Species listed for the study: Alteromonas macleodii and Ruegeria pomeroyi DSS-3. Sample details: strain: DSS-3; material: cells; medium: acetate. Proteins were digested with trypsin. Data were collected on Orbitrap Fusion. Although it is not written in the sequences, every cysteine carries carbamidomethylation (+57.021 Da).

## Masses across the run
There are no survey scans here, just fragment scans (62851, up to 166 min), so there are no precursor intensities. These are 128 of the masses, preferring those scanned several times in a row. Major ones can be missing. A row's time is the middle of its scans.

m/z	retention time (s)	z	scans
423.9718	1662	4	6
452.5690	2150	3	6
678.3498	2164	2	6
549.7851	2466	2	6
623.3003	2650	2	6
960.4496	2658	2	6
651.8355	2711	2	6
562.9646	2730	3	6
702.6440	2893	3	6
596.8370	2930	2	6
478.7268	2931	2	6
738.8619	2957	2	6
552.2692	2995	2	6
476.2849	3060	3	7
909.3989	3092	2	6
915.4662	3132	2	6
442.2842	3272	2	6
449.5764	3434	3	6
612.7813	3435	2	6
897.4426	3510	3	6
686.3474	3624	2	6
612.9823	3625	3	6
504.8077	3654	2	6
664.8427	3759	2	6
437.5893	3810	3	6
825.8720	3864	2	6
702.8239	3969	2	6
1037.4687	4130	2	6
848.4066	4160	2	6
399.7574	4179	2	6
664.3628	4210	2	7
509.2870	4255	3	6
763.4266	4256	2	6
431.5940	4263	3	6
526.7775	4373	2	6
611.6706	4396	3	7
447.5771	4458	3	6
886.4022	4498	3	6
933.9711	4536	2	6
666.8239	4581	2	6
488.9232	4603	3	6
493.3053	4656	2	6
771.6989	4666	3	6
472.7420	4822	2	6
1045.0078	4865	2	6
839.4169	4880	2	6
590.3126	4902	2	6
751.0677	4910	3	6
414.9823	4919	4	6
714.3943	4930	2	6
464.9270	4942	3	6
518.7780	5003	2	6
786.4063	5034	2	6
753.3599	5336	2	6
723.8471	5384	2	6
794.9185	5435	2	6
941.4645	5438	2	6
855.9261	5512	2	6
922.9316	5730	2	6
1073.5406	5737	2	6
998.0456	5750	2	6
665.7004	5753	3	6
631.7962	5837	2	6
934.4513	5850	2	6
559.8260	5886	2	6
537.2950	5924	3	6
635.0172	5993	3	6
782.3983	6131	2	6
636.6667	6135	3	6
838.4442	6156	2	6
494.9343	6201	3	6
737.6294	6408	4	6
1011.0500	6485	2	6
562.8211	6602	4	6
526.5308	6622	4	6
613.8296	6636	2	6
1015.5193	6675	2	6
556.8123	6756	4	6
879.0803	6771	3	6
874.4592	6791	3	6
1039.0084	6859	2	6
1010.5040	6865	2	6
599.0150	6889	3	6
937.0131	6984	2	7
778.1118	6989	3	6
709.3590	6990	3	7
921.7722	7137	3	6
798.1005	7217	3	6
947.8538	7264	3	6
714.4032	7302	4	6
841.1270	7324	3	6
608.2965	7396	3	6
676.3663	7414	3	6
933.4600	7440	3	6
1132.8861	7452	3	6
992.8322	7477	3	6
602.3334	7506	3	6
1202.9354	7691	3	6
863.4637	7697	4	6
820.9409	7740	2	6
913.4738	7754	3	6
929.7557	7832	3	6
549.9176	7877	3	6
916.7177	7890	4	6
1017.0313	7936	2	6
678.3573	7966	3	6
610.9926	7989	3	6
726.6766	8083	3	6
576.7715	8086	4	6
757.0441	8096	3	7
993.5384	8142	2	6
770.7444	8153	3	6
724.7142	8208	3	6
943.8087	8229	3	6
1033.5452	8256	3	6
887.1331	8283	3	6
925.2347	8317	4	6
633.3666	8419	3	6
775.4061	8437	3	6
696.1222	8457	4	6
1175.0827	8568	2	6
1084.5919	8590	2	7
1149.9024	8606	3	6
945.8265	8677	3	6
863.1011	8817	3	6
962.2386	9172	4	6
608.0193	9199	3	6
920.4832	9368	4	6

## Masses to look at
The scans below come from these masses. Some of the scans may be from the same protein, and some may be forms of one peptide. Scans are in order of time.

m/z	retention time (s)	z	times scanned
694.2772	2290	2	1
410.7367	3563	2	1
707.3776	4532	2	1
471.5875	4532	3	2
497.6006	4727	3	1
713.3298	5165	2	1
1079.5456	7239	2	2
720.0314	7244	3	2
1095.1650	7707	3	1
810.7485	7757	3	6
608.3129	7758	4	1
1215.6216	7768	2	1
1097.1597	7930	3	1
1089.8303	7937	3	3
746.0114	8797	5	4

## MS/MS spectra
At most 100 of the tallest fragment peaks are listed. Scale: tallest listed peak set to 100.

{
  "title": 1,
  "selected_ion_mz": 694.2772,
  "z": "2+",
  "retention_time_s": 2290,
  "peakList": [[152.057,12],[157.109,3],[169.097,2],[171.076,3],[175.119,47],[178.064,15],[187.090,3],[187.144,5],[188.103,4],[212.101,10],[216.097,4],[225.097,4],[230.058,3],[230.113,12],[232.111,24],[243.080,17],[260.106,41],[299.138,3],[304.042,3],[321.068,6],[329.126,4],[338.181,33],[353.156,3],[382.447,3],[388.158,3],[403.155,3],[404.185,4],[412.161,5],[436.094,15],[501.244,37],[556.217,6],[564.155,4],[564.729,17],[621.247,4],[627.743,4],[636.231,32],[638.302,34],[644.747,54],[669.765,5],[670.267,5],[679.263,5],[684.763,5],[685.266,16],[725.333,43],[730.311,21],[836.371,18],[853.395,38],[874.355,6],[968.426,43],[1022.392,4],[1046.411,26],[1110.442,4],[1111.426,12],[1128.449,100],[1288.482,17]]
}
Rank 1: VCCDQSHYYR
Assignment confidence: very strong, 99%
What each peak is:
157.109  y1-H2O
175.119  y1
188.103  int. QS-CO
216.097  int. QS
225.097  int. SH
232.111  a2
260.106  b2
321.068  int. CC
338.181  y2
353.156  int. QSH
388.158  int. SHY
436.094  int. CCD
501.244  y3
556.217  y8-NH3++
564.155  int. CCDQ
564.729  y8++
636.231  y9-NH3++
638.302  y4
644.747  y9++
685.266  prec-H2O++
725.333  y5
836.371  y6-NH3
853.395  y6
968.426  y7
1110.442  y8-H2O
1111.426  y8-NH3
1128.449  y8
1288.482  y9

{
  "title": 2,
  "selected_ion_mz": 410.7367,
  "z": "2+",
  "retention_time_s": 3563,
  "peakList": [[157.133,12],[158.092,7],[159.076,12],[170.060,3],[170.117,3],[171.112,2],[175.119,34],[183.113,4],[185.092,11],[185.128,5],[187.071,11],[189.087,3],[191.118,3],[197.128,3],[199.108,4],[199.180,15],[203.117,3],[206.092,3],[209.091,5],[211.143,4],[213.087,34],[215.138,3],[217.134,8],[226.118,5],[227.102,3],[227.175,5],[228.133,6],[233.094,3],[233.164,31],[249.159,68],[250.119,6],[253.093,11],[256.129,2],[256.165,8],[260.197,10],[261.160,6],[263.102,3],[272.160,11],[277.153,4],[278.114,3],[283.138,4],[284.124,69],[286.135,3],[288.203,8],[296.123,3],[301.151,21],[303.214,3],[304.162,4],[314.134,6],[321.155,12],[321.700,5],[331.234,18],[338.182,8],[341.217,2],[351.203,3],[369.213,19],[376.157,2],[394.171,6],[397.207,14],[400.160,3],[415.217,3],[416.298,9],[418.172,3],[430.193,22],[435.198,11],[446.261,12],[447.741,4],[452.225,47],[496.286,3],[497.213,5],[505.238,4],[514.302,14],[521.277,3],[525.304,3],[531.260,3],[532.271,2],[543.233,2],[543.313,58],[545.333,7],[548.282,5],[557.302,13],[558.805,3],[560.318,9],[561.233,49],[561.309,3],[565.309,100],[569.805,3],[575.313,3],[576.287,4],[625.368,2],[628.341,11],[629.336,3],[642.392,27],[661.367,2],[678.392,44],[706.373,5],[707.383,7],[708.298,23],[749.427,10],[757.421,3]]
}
Rank 1: AAILNYR
Assignment confidence: very strong, 99%
What each peak is:
158.092  y1-NH3
175.119  y1
256.165  b3
321.155  y2-NH3
338.182  y2
341.217  int. ILN
435.198  y3-NH3
452.225  y3
548.282  y4-NH3
565.309  y4
628.341  b6-H2O
661.367  y5-NH3
678.392  y5
749.427  y6
Probably co-isolated: ADPDTPFHDPELRK, charge 4, m/z 410.20; its peaks: b2 187.071, b3 284.124, y2 303.214, y3 416.298, y5 642.392, y6 757.421

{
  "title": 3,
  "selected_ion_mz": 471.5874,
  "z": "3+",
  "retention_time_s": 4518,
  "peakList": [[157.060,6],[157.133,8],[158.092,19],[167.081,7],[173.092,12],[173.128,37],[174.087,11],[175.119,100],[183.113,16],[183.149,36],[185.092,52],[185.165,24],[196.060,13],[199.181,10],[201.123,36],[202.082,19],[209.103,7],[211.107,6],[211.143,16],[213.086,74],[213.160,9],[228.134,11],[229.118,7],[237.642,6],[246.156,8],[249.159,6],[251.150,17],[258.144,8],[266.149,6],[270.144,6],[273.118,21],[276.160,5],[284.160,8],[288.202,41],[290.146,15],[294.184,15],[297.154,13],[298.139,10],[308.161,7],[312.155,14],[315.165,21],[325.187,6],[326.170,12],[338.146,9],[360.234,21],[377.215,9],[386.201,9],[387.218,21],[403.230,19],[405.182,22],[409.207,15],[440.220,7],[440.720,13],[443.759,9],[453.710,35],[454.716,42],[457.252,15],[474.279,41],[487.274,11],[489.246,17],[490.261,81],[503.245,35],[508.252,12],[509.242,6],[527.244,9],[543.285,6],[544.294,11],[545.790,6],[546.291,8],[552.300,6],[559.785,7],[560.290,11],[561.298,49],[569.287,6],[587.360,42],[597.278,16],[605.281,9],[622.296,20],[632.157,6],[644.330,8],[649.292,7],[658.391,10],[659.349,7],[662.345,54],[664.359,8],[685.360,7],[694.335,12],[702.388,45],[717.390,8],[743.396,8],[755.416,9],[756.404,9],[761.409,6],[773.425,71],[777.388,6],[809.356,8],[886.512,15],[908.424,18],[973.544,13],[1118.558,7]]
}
Rank 1: DPINSLADLNGKR
Assignment confidence: very strong, 99%
What each peak is:
158.092  y1-NH3
175.119  y1
185.092  a2
213.086  b2
237.642  y4++
294.184  y5++
297.154  int. INS-H2O
308.161  b3-H2O
315.165  int. INS
325.187  int. PIN
326.170  b3
360.234  y3
386.201  int. NSLA
387.218  y7++
443.759  y8++
457.252  y4-NH3
474.279  y4
487.274  y9++
527.244  b5
544.294  y10++
587.360  y5
685.360  y6-NH3
694.335  b7-NH3
702.388  y6
755.416  y7-H2O
756.404  y7-NH3
773.425  y7
886.512  y8
973.544  y9
Probably co-isolated: MKEAHPDVPIVTASLDR, charge 4, m/z 470.50; its peaks: y2 290.146, y3 403.230, y4 490.261, y5 561.298, b5 597.278, y6 662.345, y7 761.409, b7 809.356, b8 908.424, b10 1118.558

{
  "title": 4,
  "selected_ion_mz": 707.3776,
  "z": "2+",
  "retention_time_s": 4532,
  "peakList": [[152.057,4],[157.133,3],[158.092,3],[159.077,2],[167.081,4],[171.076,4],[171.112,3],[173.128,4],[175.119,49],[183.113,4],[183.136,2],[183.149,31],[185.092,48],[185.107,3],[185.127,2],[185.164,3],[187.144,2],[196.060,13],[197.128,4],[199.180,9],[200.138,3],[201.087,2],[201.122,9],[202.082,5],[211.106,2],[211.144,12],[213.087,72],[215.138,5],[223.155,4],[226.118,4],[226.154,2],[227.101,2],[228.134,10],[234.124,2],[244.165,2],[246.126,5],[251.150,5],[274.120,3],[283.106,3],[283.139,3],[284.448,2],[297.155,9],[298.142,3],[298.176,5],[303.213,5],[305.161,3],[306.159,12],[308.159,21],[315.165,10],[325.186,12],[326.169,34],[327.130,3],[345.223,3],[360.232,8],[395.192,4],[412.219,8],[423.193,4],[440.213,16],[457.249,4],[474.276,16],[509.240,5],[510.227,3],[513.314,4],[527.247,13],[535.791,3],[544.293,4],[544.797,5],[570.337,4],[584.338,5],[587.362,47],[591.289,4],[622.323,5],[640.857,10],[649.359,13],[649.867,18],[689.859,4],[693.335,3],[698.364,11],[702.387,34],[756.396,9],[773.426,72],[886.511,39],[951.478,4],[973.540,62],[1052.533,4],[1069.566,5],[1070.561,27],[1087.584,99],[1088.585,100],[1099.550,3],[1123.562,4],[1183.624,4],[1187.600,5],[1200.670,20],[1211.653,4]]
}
Rank 1: DPINSLADLNGKR at M+1
Assignment confidence: very strong, 99%
What each peak is:
157.133  int. LA-CO
158.092  y1-NH3
173.128  int. SL-CO
175.119  y1
183.113  int. SL-H2O
183.149  int. PI-CO
185.092  a2
185.127  int. LA
200.138  int. IN-CO
201.122  int. SL
202.082  int. NS
211.144  int. PI
213.087  b2
228.134  int. IN
297.155  int. INS-H2O
298.176  a3
303.213  y2
308.159  b3-H2O
315.165  int. INS
325.186  int. PIN
326.169  b3
360.232  y3
412.219  a4
440.213  b4
457.249  y4-NH3
474.276  y4
509.240  b5-H2O
527.247  b5
544.293  y10++
544.797  y10++ isotope
570.337  y5-NH3
587.362  y5
622.323  b6-H2O
640.857  y12-NH3++
649.359  y12++
698.364  prec-NH3++
702.387  y6
756.396  y7-NH3
773.426  y7
886.511  y8
973.540  y9
1069.566  y10-H2O
1070.561  y10-NH3
1087.584  y10
1088.585  y10 isotope
1200.670  y11

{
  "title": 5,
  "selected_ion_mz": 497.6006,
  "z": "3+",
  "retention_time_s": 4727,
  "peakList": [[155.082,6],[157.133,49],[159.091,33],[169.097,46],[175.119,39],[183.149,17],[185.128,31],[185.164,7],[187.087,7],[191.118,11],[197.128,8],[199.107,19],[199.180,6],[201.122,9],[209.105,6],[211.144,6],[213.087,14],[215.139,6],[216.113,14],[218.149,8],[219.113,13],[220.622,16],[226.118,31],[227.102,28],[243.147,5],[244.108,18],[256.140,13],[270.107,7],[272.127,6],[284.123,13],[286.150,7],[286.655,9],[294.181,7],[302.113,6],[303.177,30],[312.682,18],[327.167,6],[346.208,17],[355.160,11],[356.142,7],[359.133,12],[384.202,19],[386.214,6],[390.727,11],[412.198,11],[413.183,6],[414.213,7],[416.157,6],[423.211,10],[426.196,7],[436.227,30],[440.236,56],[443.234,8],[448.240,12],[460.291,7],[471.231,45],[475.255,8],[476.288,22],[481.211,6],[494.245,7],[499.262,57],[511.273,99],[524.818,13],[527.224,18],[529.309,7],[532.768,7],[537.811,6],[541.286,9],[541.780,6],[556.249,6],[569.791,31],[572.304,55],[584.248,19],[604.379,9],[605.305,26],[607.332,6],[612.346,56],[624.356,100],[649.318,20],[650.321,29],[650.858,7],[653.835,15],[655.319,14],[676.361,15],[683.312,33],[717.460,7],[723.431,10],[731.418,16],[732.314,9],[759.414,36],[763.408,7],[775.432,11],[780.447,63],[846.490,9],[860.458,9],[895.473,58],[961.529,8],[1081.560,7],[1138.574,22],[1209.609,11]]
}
Rank 1: IAPAGWDGVLAHQR
Assignment confidence: very strong, 99%
What each peak is:
157.133  a2
159.091  immonium W
169.097  int. AP
175.119  y1
185.128  b2
209.105  int. AH
216.113  int. GW-CO
220.622  y3++
226.118  int. PAG
244.108  int. GW
256.140  y4++
286.150  y2-NH3
302.113  int. WD
303.177  y2
312.682  y5++
359.133  int. GWD
390.727  y7++
412.198  int. PAGW
416.157  int. GWDG
423.211  y3-NH3
436.227  y12+++
440.236  y3
448.240  y8++
494.245  y4-NH3
511.273  y4
527.224  int. PAGWD
532.768  y9-NH3++
569.791  y10++
584.248  int. PAGWDG
605.305  y11++
607.332  y5-NH3
624.356  y5
650.321  b13-NH3++
653.835  y12++
723.431  y6
780.447  y7
895.473  y8
1081.560  y9
1138.574  y10
1209.609  y11
Probably co-isolated: DRAAGPDPELDELKTSIR, charge 4, m/z 496.51; its peaks: b5 471.231, y5 604.379, b7 683.312, y6 717.460, y8 961.529

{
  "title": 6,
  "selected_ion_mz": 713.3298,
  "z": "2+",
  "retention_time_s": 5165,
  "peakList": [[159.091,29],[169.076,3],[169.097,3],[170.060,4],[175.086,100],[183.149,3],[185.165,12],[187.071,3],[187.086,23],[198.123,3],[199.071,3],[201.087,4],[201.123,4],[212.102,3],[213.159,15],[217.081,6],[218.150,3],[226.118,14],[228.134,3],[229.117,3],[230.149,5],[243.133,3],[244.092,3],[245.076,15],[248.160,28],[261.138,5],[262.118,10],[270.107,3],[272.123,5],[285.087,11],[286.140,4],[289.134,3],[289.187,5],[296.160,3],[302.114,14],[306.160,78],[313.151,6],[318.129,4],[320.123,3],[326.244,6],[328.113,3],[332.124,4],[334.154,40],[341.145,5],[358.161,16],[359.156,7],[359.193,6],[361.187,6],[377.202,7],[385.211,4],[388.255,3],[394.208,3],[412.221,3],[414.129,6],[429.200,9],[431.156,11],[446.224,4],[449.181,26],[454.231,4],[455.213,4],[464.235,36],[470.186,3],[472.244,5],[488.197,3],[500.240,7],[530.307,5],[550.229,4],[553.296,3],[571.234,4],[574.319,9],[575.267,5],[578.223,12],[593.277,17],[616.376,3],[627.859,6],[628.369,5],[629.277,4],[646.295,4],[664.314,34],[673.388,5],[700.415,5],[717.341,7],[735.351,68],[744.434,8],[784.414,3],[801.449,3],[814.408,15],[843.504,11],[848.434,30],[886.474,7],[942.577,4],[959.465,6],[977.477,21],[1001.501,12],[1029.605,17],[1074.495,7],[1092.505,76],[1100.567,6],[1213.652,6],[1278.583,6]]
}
Rank 1: FWDEIAAESETK
Assignment confidence: very strong, 99%
What each peak is:
159.091  immonium W
199.071  int. ES-H2O
201.087  int. AE
217.081  int. ES
230.149  y2-H2O
243.133  int. EI
245.076  int. DE
248.160  y2
272.123  int. AAE
302.114  int. WD
306.160  a2
318.129  int. SET
334.154  b2
358.161  int. DEI
359.156  int. AAES
359.193  y3-H2O
377.202  y3
385.211  int. EIAA
429.200  int. DEIA
431.156  int. WDE
446.224  y4-H2O
449.181  b3
464.235  y4
550.229  a4
575.267  y5-H2O
578.223  b4
593.277  y5
664.314  y6
717.341  y7-H2O
735.351  y7
848.434  y8
959.465  y9-H2O
977.477  y9
1074.495  y10-H2O
1092.505  y10
1278.583  y11
Probably co-isolated: VILVDGEAVGAINR, charge 2, m/z 713.41; its peaks: b2 213.159, b3 326.244, y5 530.307, y9 886.474, y10 1001.501, y11 1100.567, y12 1213.652

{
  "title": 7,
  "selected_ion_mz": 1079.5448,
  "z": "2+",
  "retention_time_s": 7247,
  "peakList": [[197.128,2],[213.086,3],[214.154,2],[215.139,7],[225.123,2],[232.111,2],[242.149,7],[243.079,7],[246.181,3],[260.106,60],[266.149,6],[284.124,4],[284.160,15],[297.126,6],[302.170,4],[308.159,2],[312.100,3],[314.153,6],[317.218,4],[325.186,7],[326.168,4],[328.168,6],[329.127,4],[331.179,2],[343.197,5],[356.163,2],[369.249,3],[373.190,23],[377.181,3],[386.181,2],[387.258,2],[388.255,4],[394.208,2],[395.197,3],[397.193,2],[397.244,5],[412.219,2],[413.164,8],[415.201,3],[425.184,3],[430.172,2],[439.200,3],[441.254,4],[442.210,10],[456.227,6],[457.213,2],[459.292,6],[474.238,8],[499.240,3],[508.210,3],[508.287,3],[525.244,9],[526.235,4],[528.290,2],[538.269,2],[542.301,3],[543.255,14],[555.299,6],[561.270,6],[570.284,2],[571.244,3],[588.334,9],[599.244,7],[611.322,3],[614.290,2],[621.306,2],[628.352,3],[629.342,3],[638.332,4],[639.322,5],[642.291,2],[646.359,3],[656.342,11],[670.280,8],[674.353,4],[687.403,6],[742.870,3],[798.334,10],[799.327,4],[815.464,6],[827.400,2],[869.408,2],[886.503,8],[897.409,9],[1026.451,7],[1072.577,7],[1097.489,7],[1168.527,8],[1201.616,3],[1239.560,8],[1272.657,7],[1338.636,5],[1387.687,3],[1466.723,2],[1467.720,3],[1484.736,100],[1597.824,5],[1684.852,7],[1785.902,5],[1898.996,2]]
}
Rank 1: MQLTSIPDAEWAQVEAAAVK
Assignment confidence: very strong, 99%
What each peak is:
197.128  int. LT-H2O
213.086  int. PD
214.154  int. QL-CO
215.139  int. LT
232.111  a2
242.149  int. QL
243.079  b2-NH3
246.181  y2
260.106  b2
284.124  int. PDA
284.160  int. LTS-H2O
302.170  int. LTS
317.218  y3
325.186  int. QLT-H2O
326.168  int. IPD
343.197  int. QLT
356.163  b3-NH3
373.190  b3
386.181  int. WAQ
388.255  y4
413.164  int. PDAE
456.227  b4-H2O
457.213  b4-NH3
459.292  y5
474.238  b4
543.255  b5-H2O
561.270  b5
588.334  y6
599.244  int. PDAEW
646.359  a6
656.342  b6-H2O
670.280  int. PDAEWA
674.353  b6
687.403  y7
742.870  y14++
815.464  y8
869.408  b8-NH3
886.503  y9
1072.577  y10
1201.616  y11
1272.657  y12
1387.687  y13
1466.723  y14-H2O
1467.720  y14-NH3
1484.736  y14
1597.824  y15
1684.852  y16
1785.902  y17
1898.996  y18

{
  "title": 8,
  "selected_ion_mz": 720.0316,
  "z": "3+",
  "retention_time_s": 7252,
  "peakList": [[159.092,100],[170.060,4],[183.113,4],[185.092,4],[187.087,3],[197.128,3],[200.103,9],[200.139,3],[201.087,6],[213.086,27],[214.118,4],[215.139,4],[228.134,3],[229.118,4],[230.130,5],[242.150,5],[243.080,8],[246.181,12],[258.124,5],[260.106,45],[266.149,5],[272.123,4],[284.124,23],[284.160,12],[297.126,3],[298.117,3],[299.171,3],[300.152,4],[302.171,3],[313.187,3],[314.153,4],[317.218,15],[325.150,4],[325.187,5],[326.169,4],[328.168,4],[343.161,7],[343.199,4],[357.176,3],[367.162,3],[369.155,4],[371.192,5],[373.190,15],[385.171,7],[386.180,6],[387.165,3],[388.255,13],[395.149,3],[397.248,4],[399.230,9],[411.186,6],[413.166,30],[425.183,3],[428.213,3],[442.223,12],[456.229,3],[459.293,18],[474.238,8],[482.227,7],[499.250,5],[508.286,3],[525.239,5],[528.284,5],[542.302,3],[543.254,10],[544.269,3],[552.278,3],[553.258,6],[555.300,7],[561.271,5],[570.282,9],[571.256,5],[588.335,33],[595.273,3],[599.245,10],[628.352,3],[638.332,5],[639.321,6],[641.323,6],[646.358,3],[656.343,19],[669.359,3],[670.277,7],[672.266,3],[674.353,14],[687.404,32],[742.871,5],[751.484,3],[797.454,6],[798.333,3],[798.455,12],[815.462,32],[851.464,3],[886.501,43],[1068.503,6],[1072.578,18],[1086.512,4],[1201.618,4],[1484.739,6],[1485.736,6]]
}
Same neutral mass as scan 7, in a different charge state and at about the same time. The peaks in common include that scan's y6, y7, y8, y9, y10, y11, y14 and y14++.
Rank 1: MQLTSIPDAEWAQVEAAAVK
Assignment confidence: very strong, 99%
What each peak is:
159.092  immonium W
185.092  int. PD-CO
197.128  int. LT-H2O
200.103  int. AQ
200.139  int. QV-CO
201.087  int. AE
213.086  int. PD
214.118  int. AAA
215.139  int. LT
228.134  int. QV
229.118  int. VE
230.130  int. WA-CO
242.150  int. QL
243.080  b2-NH3
246.181  y2
258.124  int. WA
260.106  b2
272.123  int. EAA
284.124  int. PDA
284.160  int. LTS-H2O
299.171  int. AQV
302.171  int. LTS
313.187  int. AAAV
317.218  y3
325.187  int. QLT-H2O
326.169  int. IPD
343.161  int. EAAA
343.199  int. QLT
357.176  int. QVE
369.155  int. AEW-H2O
371.192  int. VEAA
373.190  b3
386.180  int. WAQ
387.165  int. AEW
388.255  y4
399.230  y8-H2O++
413.166  int. PDAE
428.213  int. AQVE
456.229  b4-H2O
459.293  y5
474.238  b4
528.284  y10-NH3++
543.254  b5-H2O
561.271  b5
588.335  y6
599.245  int. PDAEW
646.358  a6
656.343  b6-H2O
674.353  b6
687.404  y7
742.871  y14++
797.454  y8-H2O
815.462  y8
886.501  y9
1068.503  b10-H2O
1072.578  y10
1086.512  b10
1201.618  y11
1484.739  y14
1485.736  y14 isotope

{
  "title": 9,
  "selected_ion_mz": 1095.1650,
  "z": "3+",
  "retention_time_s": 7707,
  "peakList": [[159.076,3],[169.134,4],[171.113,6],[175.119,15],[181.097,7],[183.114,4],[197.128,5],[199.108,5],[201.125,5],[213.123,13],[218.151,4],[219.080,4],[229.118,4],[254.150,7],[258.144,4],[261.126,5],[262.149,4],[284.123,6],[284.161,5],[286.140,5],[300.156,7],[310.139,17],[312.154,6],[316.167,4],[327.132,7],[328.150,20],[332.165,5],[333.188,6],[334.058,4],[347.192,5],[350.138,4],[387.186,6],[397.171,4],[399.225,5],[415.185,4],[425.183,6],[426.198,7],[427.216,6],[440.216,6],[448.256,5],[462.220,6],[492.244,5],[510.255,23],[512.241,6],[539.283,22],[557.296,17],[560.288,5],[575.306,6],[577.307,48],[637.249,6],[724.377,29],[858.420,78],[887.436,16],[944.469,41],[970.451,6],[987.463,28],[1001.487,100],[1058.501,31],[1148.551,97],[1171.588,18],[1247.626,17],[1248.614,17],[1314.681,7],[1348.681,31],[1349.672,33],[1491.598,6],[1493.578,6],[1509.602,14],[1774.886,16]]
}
Rank 1: GTIDAVQSDDDSM[Oxidation]ASPTEVTVFGGYFPFASR
Assignment confidence: very strong, 99%
What each peak is:
159.076  b2
171.113  int. AV
175.119  y1
181.097  int. PT-H2O
183.114  int. VT-H2O
199.108  int. PT
201.125  int. VT
219.080  int. M[Oxidation]A
229.118  int. ID
254.150  b3-H2O
262.149  y2
286.140  int. DAV
300.156  int. IDA
310.139  int. PTE-H2O
316.167  y3-NH3
328.150  int. PTE
333.188  y3
387.186  b4
399.225  int. IDAV
415.185  int. SPTE
425.183  int. FGGY
427.216  int. PTEV
440.216  b5-H2O
492.244  y9-H2O++
539.283  b6-H2O
557.296  b6
560.288  y5-NH3
577.307  y5
724.377  y6
887.436  y7
944.469  y8
1001.487  y9
1148.551  y10
1247.626  y11
1348.681  y12
1491.598  b15-H2O
1509.602  b15
1774.886  y16
Probably co-isolated: FATSDDMPVSAVMTTNDLAM[Oxidation]LAEPADLDEAK, charge 3, m/z 1095.83; its peaks: y2 218.151, y3 347.192, y4 462.220, y5 575.306, b6 637.249, y8 858.420, y9 987.463, y10 1058.501, y11 1171.588

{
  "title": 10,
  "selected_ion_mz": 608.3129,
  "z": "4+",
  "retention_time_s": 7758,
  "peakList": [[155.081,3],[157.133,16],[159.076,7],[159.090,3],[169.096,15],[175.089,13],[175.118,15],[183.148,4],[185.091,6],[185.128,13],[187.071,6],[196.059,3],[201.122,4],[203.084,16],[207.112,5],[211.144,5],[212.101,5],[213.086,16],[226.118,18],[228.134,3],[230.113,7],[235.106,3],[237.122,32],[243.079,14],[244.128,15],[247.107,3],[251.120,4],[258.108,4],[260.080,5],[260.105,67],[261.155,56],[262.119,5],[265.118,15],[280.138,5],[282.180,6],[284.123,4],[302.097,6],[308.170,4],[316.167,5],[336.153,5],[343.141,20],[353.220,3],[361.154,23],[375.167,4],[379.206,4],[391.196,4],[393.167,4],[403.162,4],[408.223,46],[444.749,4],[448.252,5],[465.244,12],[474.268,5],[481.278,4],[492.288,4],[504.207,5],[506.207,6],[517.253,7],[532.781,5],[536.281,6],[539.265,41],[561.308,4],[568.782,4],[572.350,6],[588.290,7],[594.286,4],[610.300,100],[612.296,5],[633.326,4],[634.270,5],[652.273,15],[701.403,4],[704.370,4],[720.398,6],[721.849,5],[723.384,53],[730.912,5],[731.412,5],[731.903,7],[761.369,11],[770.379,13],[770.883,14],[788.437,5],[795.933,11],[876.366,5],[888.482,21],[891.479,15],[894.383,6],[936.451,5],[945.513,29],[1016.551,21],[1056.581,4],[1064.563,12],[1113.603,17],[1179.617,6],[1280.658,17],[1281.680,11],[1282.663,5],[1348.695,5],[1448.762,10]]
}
Rank 1: MQTYAGPALAAHVIDPAIAMFNK
Assignment confidence: strong, 90%
What each peak is:
155.081  int. GP
157.133  int. AL-CO
169.096  int. PA
175.089  int. AM-CO
185.091  int. DP-CO
185.128  int. AL
203.084  int. AM
207.112  int. YA-CO
212.101  int. QT-H2O
213.086  int. DP
226.118  int. AGP
230.113  int. QT
235.106  int. YA
237.122  int. TY-CO
243.079  b2-NH3
244.128  y2-NH3
247.107  int. TY-H2O
260.105  b2
261.155  y2
262.119  int. FN
265.118  int. TY
280.138  int. AAH
282.180  int. PAL
284.123  int. DPA
308.170  int. AHV
316.167  int. IAM
336.153  int. TYA
343.141  b3-H2O
353.220  int. PALA
361.154  b3
379.206  int. AAHV
391.196  y3-NH3
408.223  y3
465.244  int. HVID
506.207  b4-H2O
539.265  y4
561.308  y16+++
610.300  y5
634.270  b6-H2O
652.273  b6
723.384  y6
770.379  b15++
770.883  b15++ isotope
891.479  y8

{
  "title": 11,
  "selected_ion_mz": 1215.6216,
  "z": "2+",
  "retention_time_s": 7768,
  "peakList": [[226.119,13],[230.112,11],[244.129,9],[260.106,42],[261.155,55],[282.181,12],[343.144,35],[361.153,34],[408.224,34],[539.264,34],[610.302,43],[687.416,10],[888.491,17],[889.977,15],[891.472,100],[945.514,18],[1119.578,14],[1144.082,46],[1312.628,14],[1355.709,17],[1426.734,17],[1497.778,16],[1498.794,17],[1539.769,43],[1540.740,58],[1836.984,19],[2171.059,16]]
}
The same neutral mass as scan 10, at another charge and at about the same time. Shared peaks include scan 10's b2, b3, y2, y3, y4, y5 and y8.
Rank 1: MQTYAGPALAAHVIDPAIAMFNK
Assignment confidence: very strong, 99%
What each peak is:
226.119  int. AGP
230.112  int. QT
244.129  y2-NH3
260.106  b2
261.155  y2
282.181  int. PAL
343.144  b3-H2O
361.153  b3
408.224  y3
539.264  y4
610.302  y5
889.977  y17++
891.472  y8
1119.578  y10
1355.709  y12
1426.734  y13
1497.778  y14
1498.794  y14 isotope
1539.769  b15

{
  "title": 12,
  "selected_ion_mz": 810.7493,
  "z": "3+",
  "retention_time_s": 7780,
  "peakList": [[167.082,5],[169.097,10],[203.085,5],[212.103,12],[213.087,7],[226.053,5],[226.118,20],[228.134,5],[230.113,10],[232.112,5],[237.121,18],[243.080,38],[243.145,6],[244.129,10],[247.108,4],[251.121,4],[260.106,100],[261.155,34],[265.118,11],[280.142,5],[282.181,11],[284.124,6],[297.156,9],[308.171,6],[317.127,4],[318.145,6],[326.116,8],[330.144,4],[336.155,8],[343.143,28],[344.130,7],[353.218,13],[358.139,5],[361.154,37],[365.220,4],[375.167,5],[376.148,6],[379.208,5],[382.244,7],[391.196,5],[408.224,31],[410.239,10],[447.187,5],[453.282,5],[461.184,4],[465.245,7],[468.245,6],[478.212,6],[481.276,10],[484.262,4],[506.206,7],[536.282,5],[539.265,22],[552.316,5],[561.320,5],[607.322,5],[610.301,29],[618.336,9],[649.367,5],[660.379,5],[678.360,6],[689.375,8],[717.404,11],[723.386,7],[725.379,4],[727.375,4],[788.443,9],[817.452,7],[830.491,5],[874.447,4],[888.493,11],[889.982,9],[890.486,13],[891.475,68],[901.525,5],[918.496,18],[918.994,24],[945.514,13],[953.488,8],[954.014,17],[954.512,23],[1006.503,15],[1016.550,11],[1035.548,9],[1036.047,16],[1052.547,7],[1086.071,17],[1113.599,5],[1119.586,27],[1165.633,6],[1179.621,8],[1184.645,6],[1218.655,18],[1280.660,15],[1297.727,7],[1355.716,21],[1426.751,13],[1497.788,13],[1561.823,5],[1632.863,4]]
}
The same neutral mass as scan 11, at another charge and at about the same time. The peaks in common include scan 11's y4, y5, y8, y10, y12, y13, y14 and y17++.
Rank 1: MQTYAGPALAAHVIDPAIAMFNK
Assignment confidence: very strong, 99%
What each peak is:
169.097  int. PA
203.085  int. AM
212.103  int. QT-H2O
213.087  int. DP
226.118  int. AGP
230.113  int. QT
232.112  a2
237.121  int. TY-CO
243.080  b2-NH3
243.145  y2-H2O
244.129  y2-NH3
247.108  int. TY-H2O
260.106  b2
261.155  y2
265.118  int. TY
280.142  int. AAH
282.181  int. PAL
284.124  int. DPA
297.156  int. AGPA
308.171  int. AHV
318.145  int. TYA-H2O
336.155  int. TYA
343.143  b3-H2O
344.130  b3-NH3
353.218  int. PALA
361.154  b3
379.208  int. AAHV
391.196  y3-NH3
408.224  y3
465.245  int. HVID
484.262  int. PAIAM
506.206  b4-H2O
539.265  y4
610.301  y5
678.360  y12++
723.386  y6
874.447  y8-NH3
889.982  y17++
890.486  y17++ isotope
891.475  y8
918.496  y18++
918.994  y18++ isotope
954.014  y19++
954.512  y19++ isotope
1006.503  y9
1035.548  y20++
1036.047  y20++ isotope
1086.071  y21++
1119.586  y10
1218.655  y11
1355.716  y12
1426.751  y13
1497.788  y14

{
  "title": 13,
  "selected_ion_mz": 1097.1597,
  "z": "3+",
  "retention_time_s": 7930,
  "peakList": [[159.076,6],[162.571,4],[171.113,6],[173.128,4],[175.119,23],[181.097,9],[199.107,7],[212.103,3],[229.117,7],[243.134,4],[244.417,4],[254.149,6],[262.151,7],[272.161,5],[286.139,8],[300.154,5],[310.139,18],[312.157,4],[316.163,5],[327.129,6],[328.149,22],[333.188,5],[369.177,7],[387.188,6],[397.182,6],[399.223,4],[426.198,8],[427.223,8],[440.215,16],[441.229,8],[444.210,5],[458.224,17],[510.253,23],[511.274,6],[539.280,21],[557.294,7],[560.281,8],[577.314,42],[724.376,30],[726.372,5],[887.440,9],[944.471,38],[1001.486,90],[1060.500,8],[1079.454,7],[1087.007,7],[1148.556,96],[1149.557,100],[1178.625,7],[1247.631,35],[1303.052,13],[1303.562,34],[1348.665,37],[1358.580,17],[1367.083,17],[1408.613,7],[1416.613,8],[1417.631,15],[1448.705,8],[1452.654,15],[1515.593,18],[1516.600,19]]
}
Relative to scan 9, the neutral mass is about 5.98 Da heavier. Shared peaks include that scan's y5, y6, y7, y8, y9, y10, y11 and y12.
Rank 1: GTIDAVQSDDDSMASPTEVTVFGGYFPFASR + a sodium ion in place of a proton (+21.982 Da) (site open)
Assignment confidence: strong, 90%
What each peak is:
159.076  b2
171.113  int. AV
175.119  y1
181.097  int. PT-H2O
199.107  int. PT
229.117  int. ID
254.149  b3-H2O
262.151  y2
272.161  b3
286.139  int. DAV
300.154  int. IDA
316.163  y3-NH3
333.188  y3
369.177  b4-H2O
387.188  b4
399.223  int. IDAV
440.215  b5-H2O
458.224  b5
539.280  b6-H2O
557.294  b6
560.281  y5-NH3
577.314  y5
724.376  y6
887.440  y7
944.471  y8
1001.486  y9
1087.007  y20++
1148.556  y10
1149.557  y10 isotope
1247.631  y11
1303.052  y24++
1303.562  y24++ isotope
1348.665  y12
1358.580  y25-NH3++
1367.083  y25++
1416.613  y26++

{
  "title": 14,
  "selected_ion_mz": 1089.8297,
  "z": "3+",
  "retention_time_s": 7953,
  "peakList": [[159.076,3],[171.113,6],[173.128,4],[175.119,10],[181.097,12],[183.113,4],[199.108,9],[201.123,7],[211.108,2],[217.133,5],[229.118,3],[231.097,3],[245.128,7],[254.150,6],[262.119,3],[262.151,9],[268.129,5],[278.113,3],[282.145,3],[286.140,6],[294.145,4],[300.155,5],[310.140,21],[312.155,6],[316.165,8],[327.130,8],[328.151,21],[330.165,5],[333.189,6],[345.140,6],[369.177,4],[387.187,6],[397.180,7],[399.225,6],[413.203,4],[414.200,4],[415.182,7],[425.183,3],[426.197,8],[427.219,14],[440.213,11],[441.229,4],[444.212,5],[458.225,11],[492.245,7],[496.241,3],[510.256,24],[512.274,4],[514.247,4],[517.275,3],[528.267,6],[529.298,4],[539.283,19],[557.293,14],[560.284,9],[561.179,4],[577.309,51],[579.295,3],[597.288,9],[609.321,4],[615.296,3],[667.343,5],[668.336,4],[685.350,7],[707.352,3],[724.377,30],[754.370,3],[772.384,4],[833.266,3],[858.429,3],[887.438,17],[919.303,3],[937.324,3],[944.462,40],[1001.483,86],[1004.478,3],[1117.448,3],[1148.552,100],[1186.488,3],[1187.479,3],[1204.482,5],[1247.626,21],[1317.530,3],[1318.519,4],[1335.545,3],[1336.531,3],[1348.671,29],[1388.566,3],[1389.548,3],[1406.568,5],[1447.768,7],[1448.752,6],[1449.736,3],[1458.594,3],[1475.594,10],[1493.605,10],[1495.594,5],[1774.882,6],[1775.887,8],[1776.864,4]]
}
Against scan 9, this peptide measures about 16.01 Da lighter. Recurring here: scan 9's y6, y7, y8, y9, y10, y11, y12 and y16. Shifted by that mass: scan 9's b15 to 1493.605.
Rank 1: GTIDAVQSDDDSMASPTEVTVFGGYFPFASR
Assignment confidence: very strong, 99%
What each peak is:
159.076  b2
171.113  int. AV
173.128  int. VT-CO
175.119  y1
181.097  int. PT-H2O
183.113  int. VT-H2O
199.108  int. PT
201.123  int. VT
229.118  int. ID
231.097  int. TE
245.128  y2-NH3
254.150  b3-H2O
262.119  int. FGG
262.151  y2
278.113  int. GGY
286.140  int. DAV
300.155  int. IDA
310.140  int. PTE-H2O
312.155  int. TID-H2O
316.165  y3-NH3
328.151  int. PTE
330.165  int. TID
333.189  y3
369.177  b4-H2O
387.187  b4
399.225  int. IDAV
414.200  int. DAVQ
415.182  int. SPTE
425.183  int. FGGY
427.219  int. PTEV
440.213  b5-H2O
458.225  b5
492.245  y9-H2O++
528.267  int. PTEVT
529.298  a6
539.283  b6-H2O
557.293  b6
560.284  y5-NH3
577.309  y5
667.343  b7-H2O
685.350  b7
707.352  y6-NH3
724.377  y6
754.370  b8-H2O
772.384  b8
887.438  y7
944.462  y8
1001.483  y9
1148.552  y10
1186.488  b12-H2O
1187.479  b12-NH3
1247.626  y11
1317.530  b13-H2O
1318.519  b13-NH3
1335.545  b13
1348.671  y12
1388.566  b14-H2O
1389.548  b14-NH3
1406.568  b14
1475.594  b15-H2O
1493.605  b15
1774.882  y16
1775.887  y16 isotope

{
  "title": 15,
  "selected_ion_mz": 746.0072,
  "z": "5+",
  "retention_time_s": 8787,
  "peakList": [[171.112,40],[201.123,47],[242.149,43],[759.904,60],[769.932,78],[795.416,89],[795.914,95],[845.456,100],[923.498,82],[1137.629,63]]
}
Rank 1: GLAHPLKPVVQLGGNGLTEGVVAEIDNALSHHELIK
Assignment confidence: weak, 60%
Also possible: something else (weak, 40%)
What each peak is:
171.112  b2
201.123  int. LS
242.149  b3
759.904  y13++
795.416  y14++
795.914  y14++ isotope
845.456  y7-H2O

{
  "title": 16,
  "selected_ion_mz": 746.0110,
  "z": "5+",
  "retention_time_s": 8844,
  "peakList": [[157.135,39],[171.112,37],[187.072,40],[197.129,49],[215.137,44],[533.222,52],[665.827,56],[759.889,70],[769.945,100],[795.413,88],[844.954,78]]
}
Rank 1: GLAHPLKPVVQLGGNGLTEGVVAEIDNALSHHELIK
Assignment confidence: weak, 60%
Also possible: something else (weak, 40%)
What each peak is:
171.112  b2
187.072  int. EG
197.129  int. PV
215.137  int. LT
759.889  y13++
769.945  b16++
795.413  y14++
844.954  y15++

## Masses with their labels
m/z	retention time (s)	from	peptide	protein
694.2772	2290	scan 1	VCCDQSHYYR	Bacterial extracellular solute-binding protein, family 7 (Q5LQ89)
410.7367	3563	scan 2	AAILNYR	Small-conductance mechanosensitive channel (Q5LR09)
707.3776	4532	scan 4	DPINSLADLNGKR at M+1	Bacterial extracellular solute-binding protein, family 7 (Q5LQ89)
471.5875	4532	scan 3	DPINSLADLNGKR	Bacterial extracellular solute-binding protein, family 7 (Q5LQ89)
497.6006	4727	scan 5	IAPAGWDGVLAHQR	Small-conductance mechanosensitive channel (Q5LR09)
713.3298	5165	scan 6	FWDEIAAESETK	Bacterial extracellular solute-binding protein, family 7 (Q5LQ89)
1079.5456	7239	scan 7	MQLTSIPDAEWAQVEAAAVK	Bacterial extracellular solute-binding protein, family 7 (Q5LQ89)
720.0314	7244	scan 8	MQLTSIPDAEWAQVEAAAVK	Bacterial extracellular solute-binding protein, family 7 (Q5LQ89)
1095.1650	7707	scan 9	GTIDAVQSDDDSM[Oxidation]ASPTEVTVFGGYFPFASR	Bacterial extracellular solute-binding protein, family 7 (Q5LQ89)
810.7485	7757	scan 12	MQTYAGPALAAHVIDPAIAMFNK	Bacterial extracellular solute-binding protein, family 7 (Q5LQ89)
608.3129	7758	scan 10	MQTYAGPALAAHVIDPAIAMFNK	Bacterial extracellular solute-binding protein, family 7 (Q5LQ89)
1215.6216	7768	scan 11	MQTYAGPALAAHVIDPAIAMFNK	Bacterial extracellular solute-binding protein, family 7 (Q5LQ89)
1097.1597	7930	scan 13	GTIDAVQSDDDSMASPTEVTVFGGYFPFASR, carrying a sodium ion in place of a proton (+21.982 Da) at an undetermined site	Bacterial extracellular solute-binding protein, family 7 (Q5LQ89)
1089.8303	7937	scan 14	GTIDAVQSDDDSMASPTEVTVFGGYFPFASR	Bacterial extracellular solute-binding protein, family 7 (Q5LQ89)
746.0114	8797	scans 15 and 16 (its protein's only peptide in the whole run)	GLAHPLKPVVQLGGNGLTEGVVAEIDNALSHHELIK (uncertain)	yhbY, if the peptide is right (rests on one peptide)

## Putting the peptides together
- Scans 1, 3, 4, 6, 7, 8, 9, 10, 11, 12, 13 and 14: 6 peptides of Bacterial extracellular solute-binding protein, family 7 (SPO2606, Q5LQ89). These scans cover residues 34-56, 85-115, 159-171, 262-271 and 289-320 of its 344 residues.
- Scans 2 and 5: 2 peptides of Small-conductance mechanosensitive channel (SPO2323, Q5LR09). These scans cover residues 129-135 and 522-535 of its 538 residues.